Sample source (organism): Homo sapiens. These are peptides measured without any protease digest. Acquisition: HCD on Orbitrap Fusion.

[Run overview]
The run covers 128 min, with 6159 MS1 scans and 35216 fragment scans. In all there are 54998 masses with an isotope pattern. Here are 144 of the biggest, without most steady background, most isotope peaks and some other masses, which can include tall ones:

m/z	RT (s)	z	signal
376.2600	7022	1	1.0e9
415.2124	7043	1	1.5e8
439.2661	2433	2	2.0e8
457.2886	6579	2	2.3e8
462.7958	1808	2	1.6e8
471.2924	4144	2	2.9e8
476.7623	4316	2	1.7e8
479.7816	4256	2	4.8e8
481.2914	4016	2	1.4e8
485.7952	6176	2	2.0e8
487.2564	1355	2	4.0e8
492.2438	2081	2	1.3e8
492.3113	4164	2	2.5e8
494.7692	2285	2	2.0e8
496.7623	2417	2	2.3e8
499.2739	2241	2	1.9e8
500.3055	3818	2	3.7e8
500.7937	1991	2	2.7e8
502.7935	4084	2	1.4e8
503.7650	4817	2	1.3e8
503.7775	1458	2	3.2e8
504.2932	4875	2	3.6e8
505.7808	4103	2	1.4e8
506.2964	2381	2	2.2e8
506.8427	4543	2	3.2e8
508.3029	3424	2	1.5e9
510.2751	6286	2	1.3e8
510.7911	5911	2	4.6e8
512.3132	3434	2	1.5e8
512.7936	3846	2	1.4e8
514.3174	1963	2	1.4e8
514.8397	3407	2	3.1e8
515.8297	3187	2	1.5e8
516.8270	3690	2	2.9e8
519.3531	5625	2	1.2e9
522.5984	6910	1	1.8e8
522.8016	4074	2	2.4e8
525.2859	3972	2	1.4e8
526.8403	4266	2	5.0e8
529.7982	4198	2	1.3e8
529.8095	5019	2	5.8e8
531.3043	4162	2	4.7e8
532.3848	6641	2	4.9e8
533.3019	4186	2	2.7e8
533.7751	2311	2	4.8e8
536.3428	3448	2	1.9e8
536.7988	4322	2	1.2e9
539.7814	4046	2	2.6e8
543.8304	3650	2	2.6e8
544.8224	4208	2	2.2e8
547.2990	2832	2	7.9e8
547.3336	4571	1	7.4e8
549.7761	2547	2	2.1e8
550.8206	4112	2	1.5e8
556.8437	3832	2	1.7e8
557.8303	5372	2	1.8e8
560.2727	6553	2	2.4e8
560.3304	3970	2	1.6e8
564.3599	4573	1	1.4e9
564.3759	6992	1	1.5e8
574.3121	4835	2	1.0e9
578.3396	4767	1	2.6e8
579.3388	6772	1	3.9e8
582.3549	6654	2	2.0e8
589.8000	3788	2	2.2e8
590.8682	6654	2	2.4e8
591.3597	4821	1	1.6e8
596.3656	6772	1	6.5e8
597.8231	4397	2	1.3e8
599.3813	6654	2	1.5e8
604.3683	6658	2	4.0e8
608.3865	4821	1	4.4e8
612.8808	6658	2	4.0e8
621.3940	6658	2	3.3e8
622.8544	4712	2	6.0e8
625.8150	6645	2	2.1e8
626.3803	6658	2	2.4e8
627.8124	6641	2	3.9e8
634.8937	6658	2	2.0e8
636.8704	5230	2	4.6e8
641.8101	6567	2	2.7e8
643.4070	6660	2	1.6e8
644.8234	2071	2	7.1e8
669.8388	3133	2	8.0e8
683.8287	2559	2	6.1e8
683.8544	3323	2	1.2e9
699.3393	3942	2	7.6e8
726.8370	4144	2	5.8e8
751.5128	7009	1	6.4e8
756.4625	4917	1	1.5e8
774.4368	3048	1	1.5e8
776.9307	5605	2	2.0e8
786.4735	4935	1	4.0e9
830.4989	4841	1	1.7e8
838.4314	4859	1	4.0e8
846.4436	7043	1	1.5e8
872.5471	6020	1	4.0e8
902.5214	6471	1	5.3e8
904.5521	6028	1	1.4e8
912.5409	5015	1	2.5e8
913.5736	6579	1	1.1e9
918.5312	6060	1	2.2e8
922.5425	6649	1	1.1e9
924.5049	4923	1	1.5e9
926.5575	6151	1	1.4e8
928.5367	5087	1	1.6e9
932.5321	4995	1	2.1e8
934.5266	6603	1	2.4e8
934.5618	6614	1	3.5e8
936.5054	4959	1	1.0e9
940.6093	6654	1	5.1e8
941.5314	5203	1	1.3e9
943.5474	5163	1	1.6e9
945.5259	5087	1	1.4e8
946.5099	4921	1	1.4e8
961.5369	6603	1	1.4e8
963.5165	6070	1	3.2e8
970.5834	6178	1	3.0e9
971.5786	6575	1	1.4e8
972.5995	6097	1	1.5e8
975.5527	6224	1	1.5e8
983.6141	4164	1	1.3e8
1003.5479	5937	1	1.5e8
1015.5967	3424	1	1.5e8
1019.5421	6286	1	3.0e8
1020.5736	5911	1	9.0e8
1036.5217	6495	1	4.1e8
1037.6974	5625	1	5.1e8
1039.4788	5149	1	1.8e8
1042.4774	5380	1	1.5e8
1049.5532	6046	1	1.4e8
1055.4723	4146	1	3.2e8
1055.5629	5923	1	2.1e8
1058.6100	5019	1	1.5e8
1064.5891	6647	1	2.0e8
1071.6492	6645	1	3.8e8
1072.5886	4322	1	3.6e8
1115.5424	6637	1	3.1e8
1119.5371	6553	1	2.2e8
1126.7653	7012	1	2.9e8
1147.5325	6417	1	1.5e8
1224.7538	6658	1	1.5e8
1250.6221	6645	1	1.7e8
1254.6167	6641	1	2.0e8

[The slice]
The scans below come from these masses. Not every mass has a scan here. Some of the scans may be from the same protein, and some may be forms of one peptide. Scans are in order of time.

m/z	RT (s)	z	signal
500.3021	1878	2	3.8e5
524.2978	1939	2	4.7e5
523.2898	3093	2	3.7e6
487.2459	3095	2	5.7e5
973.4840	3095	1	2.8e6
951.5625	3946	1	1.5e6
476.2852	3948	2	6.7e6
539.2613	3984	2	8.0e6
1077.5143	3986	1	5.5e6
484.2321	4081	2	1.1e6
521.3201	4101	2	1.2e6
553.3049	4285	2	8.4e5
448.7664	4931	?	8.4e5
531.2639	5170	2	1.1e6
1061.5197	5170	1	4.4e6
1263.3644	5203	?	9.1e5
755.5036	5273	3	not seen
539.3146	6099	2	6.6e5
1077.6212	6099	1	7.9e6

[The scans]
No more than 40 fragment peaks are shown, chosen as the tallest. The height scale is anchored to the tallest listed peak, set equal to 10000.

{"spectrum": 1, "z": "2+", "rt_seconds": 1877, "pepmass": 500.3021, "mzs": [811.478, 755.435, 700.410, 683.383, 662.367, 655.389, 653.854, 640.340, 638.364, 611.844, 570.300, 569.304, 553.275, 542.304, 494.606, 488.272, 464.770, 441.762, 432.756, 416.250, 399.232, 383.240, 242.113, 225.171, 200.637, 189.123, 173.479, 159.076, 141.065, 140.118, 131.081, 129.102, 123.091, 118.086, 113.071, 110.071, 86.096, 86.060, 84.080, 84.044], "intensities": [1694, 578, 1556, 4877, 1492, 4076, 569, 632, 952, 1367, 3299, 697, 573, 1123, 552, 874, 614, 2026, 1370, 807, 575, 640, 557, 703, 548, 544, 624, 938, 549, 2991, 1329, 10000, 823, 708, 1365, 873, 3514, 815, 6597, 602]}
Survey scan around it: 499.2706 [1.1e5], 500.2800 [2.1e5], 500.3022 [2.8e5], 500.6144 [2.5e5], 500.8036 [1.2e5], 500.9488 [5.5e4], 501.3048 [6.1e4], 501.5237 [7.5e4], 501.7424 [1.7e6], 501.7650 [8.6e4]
Candidates:
* RLENGIKAV (confidence 0.99)
Source protein: Ras association domain-containing protein 8 (RASSF8, Q8NHQ8)
Peak assignments:
118.09,y1 +V
189.12,y2 +A
399.23,b3 +RLE
570.30,b5 +NG
683.38,b6 +I
811.48,b7 +K
441.76,b8^2 +A
553.28,b5-NH3
432.76,b8-H2O^2
542.30,a5
655.39,a6
84.04,imm E-H2O
84.08,imm K-NH3
86.10,imm L/I

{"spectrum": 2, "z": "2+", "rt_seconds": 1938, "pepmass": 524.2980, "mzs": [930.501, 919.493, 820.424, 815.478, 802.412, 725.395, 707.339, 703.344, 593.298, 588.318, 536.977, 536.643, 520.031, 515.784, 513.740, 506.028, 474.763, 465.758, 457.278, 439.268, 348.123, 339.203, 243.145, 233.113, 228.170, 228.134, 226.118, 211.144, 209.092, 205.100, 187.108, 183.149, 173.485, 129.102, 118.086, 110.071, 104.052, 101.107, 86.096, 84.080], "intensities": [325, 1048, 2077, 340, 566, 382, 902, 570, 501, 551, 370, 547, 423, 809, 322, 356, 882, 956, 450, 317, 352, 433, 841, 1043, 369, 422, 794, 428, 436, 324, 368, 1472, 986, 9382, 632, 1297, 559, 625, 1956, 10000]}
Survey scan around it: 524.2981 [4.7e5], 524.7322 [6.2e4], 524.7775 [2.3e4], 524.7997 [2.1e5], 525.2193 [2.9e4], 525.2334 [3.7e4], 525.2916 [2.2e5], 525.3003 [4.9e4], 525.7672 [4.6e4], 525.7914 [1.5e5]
Candidates:
* KVLNKTMDV (confidence 0.99)
Source protein: Proteasome subunit alpha type-4 (PSMA4, P25789)
Peak assignments:
118.09,y1 +V
233.11,y2 +D
593.30,y5 +KTM
707.34,y6 +N
820.42,y7 +L
919.49,y8 +V
228.17,b2 +KV
815.48,b7
930.50,b8 +D
465.76,b8^2
802.41,y7-H2O
211.14,b2-NH3
101.11,a1
515.78,precursor-NH3^2
348.12,TMD internal
457.28,LNKT internal
84.08,imm K-NH3
86.10,imm L/I
104.05,imm M

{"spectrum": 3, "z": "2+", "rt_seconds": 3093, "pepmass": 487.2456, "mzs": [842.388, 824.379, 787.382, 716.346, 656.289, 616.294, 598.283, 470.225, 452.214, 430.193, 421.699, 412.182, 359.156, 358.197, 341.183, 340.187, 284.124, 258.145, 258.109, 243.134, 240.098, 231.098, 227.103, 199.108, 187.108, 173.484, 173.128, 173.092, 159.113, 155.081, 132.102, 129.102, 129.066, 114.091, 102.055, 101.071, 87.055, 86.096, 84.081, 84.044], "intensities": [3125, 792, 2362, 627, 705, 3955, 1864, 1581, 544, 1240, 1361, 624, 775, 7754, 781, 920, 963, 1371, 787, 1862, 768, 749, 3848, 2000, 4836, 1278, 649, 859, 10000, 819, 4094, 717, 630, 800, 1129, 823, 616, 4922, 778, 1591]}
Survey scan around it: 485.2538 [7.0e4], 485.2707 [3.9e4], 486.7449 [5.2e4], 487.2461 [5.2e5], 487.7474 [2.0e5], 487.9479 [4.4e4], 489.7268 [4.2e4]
Candidates:
* SVATEQPEL (confidence 0.98)
Source protein: Nucleolar RNA helicase 2 (DDX21, Q9NR30)
Peak assignments:
132.10,y1 +L
358.20,y3 +PE
716.35,y6 +TEQ
787.38,y7 +A
187.11,b2 +SV
258.15,b3 +A
616.29,b6 +TEQ
842.39,b8 +PE
114.09,y1-H2O
243.13,y2-H2O
340.19,y3-H2O
341.18,b4-H2O
470.23,b5-H2O
598.28,b6-H2O
824.38,b8-H2O
159.11,a2
155.08,AT-H2O internal
173.09,AT internal
199.11,PE-CO internal
227.10,PE internal
231.10,TE internal
240.10,EQ-H2O internal
258.11,EQ internal
359.16,TEQ internal
430.19,ATEQ internal
84.04,imm E-H2O
86.10,imm L/I
101.07,imm Q
102.06,imm E

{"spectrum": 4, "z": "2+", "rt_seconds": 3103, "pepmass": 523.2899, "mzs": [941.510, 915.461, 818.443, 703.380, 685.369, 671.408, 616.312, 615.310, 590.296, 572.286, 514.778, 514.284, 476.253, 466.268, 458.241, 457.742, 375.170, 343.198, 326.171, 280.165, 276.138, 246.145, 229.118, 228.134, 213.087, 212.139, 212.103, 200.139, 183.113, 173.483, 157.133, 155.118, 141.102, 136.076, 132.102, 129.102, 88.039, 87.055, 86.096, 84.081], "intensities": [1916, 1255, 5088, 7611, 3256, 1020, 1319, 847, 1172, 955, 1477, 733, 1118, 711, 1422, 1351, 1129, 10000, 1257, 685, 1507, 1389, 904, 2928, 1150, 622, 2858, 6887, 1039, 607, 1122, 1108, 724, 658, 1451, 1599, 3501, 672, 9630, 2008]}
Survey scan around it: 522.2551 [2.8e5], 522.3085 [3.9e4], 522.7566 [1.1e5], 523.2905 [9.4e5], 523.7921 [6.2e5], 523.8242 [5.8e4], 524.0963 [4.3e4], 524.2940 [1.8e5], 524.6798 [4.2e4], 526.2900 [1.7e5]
Candidates:
* NIM[Oxidation]KSIPNL (confidence 0.99)
Source protein: Sickle tail protein homolog (KIAA1217, Q5T5P2)
Peak assignments:
132.10,y1 +L
246.15,y2 +N
343.20,y3 +P
671.41,y6 +KSI
818.44,y7 +M[Oxidation]
466.27,y8^2 +I
228.13,b2 +NI
375.17,b3 +M[Oxidation]
590.30,b5 +KS
703.38,b6 +I
457.74,b8^2 +PN
229.12,y2-NH3
326.17,y3-NH3
572.29,b5-H2O
685.37,b6-H2O
87.06,a1
200.14,a2
514.28,precursor-H2O^2
514.78,precursor-NH3^2
212.10,PN internal
276.14,M[Oxidation]K internal
476.25,IM[Oxidation]KS internal
84.08,imm K-NH3
86.10,imm L/I
458.24,b8^2 isotope

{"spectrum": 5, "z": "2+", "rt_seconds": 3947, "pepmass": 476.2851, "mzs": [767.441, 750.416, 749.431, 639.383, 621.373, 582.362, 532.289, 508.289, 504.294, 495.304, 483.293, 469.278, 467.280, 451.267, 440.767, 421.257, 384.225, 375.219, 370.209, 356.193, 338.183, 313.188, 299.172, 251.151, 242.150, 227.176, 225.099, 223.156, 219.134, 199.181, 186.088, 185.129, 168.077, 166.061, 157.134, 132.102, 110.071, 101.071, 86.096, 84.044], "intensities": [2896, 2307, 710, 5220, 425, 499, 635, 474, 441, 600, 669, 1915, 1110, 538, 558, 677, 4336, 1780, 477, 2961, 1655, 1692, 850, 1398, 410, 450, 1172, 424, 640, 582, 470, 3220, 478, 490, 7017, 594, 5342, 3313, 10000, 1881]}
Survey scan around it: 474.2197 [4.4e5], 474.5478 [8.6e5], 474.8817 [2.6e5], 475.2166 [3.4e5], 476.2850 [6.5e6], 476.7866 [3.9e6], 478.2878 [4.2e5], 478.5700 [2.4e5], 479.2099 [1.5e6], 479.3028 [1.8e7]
Candidates:
* ALQGIIHSI (confidence 0.99)
Source protein: Anthrax toxin receptor 1 (ANTXR1, Q9H6X2)
Peak assignments:
132.10,y1 +I
219.13,y2 +S
356.19,y3 +H
469.28,y4 +I
582.36,y5 +I
639.38,y6 +G
767.44,y7 +Q
384.23,y7^2
440.77,y8^2 +L
185.13,b2 +AL
313.19,b3 +Q
370.21,b4 +G
483.29,b5 +I
338.18,y3-H2O
451.27,y4-H2O
621.37,y6-H2O
749.43,y7-H2O
750.42,y7-NH3
375.22,y7-H2O^2
157.13,a2
467.28,precursor-H2O^2
186.09,QG internal
199.18,II-CO internal
223.16,IH-CO internal
225.10,HS internal
227.18,II internal
242.15,LQ internal
251.15,IH internal
299.17,LQG internal
421.26,GIIH internal
84.04,imm Q-NH3
86.10,imm L/I
101.07,imm Q
110.07,imm H

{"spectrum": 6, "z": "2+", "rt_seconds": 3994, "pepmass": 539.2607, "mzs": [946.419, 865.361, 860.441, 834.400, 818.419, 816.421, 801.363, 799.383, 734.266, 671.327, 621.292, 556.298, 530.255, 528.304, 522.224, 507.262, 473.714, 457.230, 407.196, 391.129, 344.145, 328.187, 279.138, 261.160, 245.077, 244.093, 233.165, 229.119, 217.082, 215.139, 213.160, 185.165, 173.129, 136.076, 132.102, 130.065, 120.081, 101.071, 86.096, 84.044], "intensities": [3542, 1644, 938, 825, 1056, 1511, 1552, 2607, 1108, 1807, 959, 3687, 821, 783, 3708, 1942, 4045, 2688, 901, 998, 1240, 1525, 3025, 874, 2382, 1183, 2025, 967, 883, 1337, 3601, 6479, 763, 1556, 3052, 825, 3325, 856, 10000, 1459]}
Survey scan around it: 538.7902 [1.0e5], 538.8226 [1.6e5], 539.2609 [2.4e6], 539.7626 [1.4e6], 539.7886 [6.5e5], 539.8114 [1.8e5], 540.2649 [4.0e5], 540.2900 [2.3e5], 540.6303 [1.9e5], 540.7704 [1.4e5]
Candidates:
* VLDEVDQM[Oxidation]L (confidence 0.99)
Source protein: Nucleolar RNA helicase 2 (DDX21, Q9NR30) (or a close relative)
Peak assignments:
132.10,y1 +L
279.14,y2 +M[Oxidation]
407.20,y3 +Q
522.22,y4 +D
621.29,y5 +V
865.36,y7 +DE
213.16,b2 +VL
328.19,b3 +D
457.23,b4 +E
556.30,b5 +V
671.33,b6 +D
799.38,b7 +Q
946.42,b8 +M[Oxidation]
215.14,y2-CH4SO
801.36,y7-CH4SO
185.17,a2
528.30,a5
507.26,precursor-CH4SO^2
530.26,precursor-H2O^2
217.08,DE-CO internal
229.12,LD internal
244.09,DQ internal
245.08,DE internal
344.15,DEV internal
391.13,DQM[Oxidation] internal
84.04,imm E-H2O
86.10,imm L/I
101.07,imm Q

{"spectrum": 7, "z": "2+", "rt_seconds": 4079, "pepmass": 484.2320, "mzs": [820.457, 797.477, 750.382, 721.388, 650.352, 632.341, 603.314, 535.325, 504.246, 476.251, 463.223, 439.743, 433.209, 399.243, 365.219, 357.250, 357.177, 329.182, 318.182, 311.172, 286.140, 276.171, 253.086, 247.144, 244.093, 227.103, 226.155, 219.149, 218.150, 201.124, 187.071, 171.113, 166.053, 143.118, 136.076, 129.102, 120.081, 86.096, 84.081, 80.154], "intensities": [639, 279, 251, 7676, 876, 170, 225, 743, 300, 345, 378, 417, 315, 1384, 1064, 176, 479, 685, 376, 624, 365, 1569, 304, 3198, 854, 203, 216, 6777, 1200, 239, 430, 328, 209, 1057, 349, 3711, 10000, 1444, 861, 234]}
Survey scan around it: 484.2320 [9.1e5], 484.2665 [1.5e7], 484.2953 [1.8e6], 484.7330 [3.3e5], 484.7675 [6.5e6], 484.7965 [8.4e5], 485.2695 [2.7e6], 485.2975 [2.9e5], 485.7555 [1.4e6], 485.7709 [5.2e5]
Candidates:
* GLYGNPLSM[Oxidation] (confidence 0.75)
* none of these (confidence 0.25)
Source protein: Leucine-rich repeat-containing protein 14 (LRRC14, Q15048), if the peptide is right
Peak assignments:
166.05,y1 +M[Oxidation]
253.09,y2 +S
463.22,y4 +PL
171.11,b2 +GL
143.12,a2
86.10,imm L/I
136.08,imm Y
Further peaks fit a co-eluting peptide: FVADGIFKA, charge 2, m/z 484.27; its peaks: y2 218.15, b2 247.14, b3 318.18, y3 365.22, b4 433.21, y5 535.33, b6 603.31, y6 650.35, y7 721.39, b7 750.38, y8 820.46

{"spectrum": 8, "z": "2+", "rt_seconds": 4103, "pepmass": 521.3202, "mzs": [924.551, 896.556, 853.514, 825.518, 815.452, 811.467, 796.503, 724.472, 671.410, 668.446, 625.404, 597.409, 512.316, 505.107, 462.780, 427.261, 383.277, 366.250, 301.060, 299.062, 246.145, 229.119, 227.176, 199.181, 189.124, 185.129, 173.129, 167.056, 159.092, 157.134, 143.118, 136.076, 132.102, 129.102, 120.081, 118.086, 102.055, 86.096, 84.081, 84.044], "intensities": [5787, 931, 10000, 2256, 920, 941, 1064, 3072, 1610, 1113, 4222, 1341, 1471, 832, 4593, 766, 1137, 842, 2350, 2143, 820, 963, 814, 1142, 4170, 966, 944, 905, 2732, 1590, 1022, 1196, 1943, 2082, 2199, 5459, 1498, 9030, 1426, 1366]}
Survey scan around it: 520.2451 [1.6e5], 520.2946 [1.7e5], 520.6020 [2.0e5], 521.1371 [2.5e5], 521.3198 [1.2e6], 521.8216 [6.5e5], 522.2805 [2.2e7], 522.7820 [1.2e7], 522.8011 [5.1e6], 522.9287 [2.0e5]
Candidates:
* ILRIEVEAV (confidence 0.99)
Source protein: Sickle tail protein homolog (KIAA1217, Q5T5P2)
Peak assignments:
118.09,y1 +V
189.12,y2 +A
227.18,b2 +IL
383.28,b3 +R
625.40,b5 +IE
724.47,b6 +V
853.51,b7 +E
427.26,b7^2
924.55,b8 +A
462.78,b8^2
366.25,b3-NH3
199.18,a2
597.41,a5
825.52,a7
896.56,a8
512.32,precursor-H2O^2
229.12,EV internal
84.04,imm E-H2O
86.10,imm L/I
102.06,imm E

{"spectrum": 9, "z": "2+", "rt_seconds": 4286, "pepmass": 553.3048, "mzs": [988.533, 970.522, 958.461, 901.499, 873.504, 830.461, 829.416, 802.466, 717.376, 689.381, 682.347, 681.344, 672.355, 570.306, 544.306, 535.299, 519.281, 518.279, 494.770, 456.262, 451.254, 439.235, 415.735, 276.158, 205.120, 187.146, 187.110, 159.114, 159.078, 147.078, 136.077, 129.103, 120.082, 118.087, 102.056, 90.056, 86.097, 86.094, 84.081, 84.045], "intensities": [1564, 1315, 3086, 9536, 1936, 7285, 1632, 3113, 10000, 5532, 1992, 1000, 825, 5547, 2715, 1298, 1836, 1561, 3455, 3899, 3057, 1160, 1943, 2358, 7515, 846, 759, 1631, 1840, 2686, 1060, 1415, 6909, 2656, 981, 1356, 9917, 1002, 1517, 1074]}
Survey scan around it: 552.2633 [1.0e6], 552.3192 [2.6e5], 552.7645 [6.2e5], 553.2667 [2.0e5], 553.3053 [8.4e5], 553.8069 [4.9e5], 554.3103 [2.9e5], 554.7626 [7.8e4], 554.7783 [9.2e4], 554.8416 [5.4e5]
Candidates:
* RLADNFIASV (confidence 0.99)
Source protein: Leucine-rich repeat and fibronectin type-III domain-containing protein 3 (LRFN3, Q9BTN0)
Peak assignments:
118.09,y1 +V
205.12,y2 +S
276.16,y3 +A
456.26,b4
570.31,b5 +N
717.38,b6 +F
830.46,b7 +I
415.74,b7^2
901.50,b8 +A
451.25,b8^2
988.53,b9 +S
494.77,b9^2
187.11,y2-H2O
439.24,b4-NH3
970.52,b9-H2O
689.38,a6
802.47,a7
873.50,a8
544.31,precursor-H2O^2
159.08,AS internal
86.10,imm L/I
120.08,imm F

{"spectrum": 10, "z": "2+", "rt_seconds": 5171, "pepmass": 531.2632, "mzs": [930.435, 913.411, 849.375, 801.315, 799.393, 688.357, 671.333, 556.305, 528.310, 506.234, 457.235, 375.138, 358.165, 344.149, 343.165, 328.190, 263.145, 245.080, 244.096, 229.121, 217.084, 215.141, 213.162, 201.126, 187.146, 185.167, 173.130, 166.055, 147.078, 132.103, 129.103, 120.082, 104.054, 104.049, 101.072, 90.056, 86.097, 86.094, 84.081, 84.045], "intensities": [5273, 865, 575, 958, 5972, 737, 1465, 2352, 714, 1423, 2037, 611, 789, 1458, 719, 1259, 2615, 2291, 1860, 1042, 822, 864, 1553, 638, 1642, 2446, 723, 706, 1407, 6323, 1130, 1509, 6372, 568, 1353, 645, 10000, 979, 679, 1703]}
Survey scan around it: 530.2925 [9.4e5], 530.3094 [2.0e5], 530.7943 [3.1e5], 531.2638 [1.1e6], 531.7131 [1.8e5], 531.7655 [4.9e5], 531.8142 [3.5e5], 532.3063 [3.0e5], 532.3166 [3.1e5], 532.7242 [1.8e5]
Against scan 6, this peptide measures about 16.00 Da lighter. Recurring here: scan 6's b2, b3, b4, b5, b6, b7 and y1. Moved by the same mass: that scan's b8 to 930.44, y2 to 263.15, y4 to 506.23, y7 to 849.38.
Candidates:
* VLDEVDQML (confidence 0.99)
Source protein: Nucleolar RNA helicase 2 (DDX21, Q9NR30) (or a close relative)
Peak assignments:
132.10,y1 +L
263.15,y2 +M
506.23,y4 +DQ
849.38,y7 +DEV
213.16,b2 +VL
328.19,b3 +D
457.24,b4 +E
556.31,b5 +V
671.33,b6 +D
799.39,b7 +Q
930.44,b8 +M
913.41,b8-NH3
185.17,a2
528.31,a5
201.13,LD-CO internal
217.08,DE-CO internal
229.12,LD internal
244.10,DQ internal
245.08,DE internal
343.17,VDQ internal
344.15,DEV internal
358.17,LDE internal
375.14,DQM internal
84.05,imm E-H2O
86.10,imm L/I
101.07,imm Q
104.05,imm M

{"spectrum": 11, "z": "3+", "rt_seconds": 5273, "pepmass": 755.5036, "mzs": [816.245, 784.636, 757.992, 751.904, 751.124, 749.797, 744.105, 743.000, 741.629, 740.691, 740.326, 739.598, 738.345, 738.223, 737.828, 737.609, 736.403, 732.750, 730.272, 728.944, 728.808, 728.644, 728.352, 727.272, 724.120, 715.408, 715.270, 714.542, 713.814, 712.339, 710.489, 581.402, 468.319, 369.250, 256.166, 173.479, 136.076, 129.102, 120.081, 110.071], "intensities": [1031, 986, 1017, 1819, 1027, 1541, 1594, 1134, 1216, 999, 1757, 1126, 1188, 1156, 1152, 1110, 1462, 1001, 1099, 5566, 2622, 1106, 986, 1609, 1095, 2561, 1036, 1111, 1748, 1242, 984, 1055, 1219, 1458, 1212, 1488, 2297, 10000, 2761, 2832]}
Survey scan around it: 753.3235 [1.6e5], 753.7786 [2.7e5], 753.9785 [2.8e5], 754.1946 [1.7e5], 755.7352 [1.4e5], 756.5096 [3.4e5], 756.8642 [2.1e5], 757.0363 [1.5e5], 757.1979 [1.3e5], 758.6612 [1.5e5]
Candidates: unknown

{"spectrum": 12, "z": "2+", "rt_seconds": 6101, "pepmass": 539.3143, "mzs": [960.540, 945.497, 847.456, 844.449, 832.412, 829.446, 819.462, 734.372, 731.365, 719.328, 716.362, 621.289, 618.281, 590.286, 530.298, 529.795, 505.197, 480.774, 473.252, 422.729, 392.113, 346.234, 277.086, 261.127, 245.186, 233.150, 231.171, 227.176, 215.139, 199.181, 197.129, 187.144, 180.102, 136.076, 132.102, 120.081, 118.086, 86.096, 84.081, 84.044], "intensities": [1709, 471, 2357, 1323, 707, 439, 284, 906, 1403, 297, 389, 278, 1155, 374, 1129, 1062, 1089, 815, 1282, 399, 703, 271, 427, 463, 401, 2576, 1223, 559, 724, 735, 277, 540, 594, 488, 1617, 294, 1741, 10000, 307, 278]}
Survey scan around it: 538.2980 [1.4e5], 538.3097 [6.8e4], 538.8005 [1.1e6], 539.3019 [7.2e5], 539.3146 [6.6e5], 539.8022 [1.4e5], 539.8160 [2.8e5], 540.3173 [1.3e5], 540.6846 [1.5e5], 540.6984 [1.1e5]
Candidates:
* ILGEYTGLLV (confidence 0.85)
* none of these (confidence 0.15)
Source protein: Solute carrier family 35 member E2B (SLC35E2B, P0CK96)
Peak assignments:
118.09,y1 +V
231.17,y2 +L
227.18,b2 +IL
734.37,b7
847.46,b8 +L
960.54,b9 +L
716.36,b7-H2O
829.45,b8-H2O
199.18,a2
819.46,a8
84.04,imm E-H2O
86.10,imm L/I
136.08,imm Y

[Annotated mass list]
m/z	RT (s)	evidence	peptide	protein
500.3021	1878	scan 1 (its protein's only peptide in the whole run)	RLENGIKAV	RASSF8 (rests on one peptide)
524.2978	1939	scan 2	KVLNKTMDV	PSMA4
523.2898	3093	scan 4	NIM[Oxidation]KSIPNL	KIAA1217
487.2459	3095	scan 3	SVATEQPEL	DDX21
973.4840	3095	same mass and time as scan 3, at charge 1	SVATEQPEL	DDX21
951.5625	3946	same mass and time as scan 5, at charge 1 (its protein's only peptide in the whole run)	ALQGIIHSI	ANTXR1 (rests on one peptide)
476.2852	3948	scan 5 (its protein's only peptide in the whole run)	ALQGIIHSI	ANTXR1 (rests on one peptide)
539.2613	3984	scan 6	VLDEVDQM[Oxidation]L	DDX21 (or a close relative)
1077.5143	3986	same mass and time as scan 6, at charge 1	VLDEVDQM[Oxidation]L	DDX21 (or a close relative)
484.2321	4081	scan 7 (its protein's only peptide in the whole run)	GLYGNPLSM[Oxidation] (uncertain)	LRRC14, if the peptide is right (rests on one peptide)
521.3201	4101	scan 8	ILRIEVEAV	KIAA1217
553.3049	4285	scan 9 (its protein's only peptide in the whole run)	RLADNFIASV	LRFN3 (rests on one peptide)
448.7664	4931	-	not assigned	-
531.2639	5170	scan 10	VLDEVDQML	DDX21 (or a close relative)
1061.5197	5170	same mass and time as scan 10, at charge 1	VLDEVDQML	DDX21 (or a close relative)
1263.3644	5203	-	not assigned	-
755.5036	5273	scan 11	not assigned	-
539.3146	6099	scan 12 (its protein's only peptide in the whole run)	ILGEYTGLLV	SLC35E2B (rests on one peptide)
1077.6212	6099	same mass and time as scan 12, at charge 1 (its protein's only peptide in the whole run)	ILGEYTGLLV	SLC35E2B (rests on one peptide)

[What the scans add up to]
- Scans 3, 6 and 10: 2 peptides of Nucleolar RNA helicase 2 (DDX21, Q9NR30). These scans cover residues 337-345 and 706-714 of its 783 residues. 1 of the peptides could also come from a close relative.
- Scans 4 and 8: 2 peptides of Sickle tail protein homolog (KIAA1217, Q5T5P2). These scans cover residues 782-790 and 997-1005 of its 1943 residues.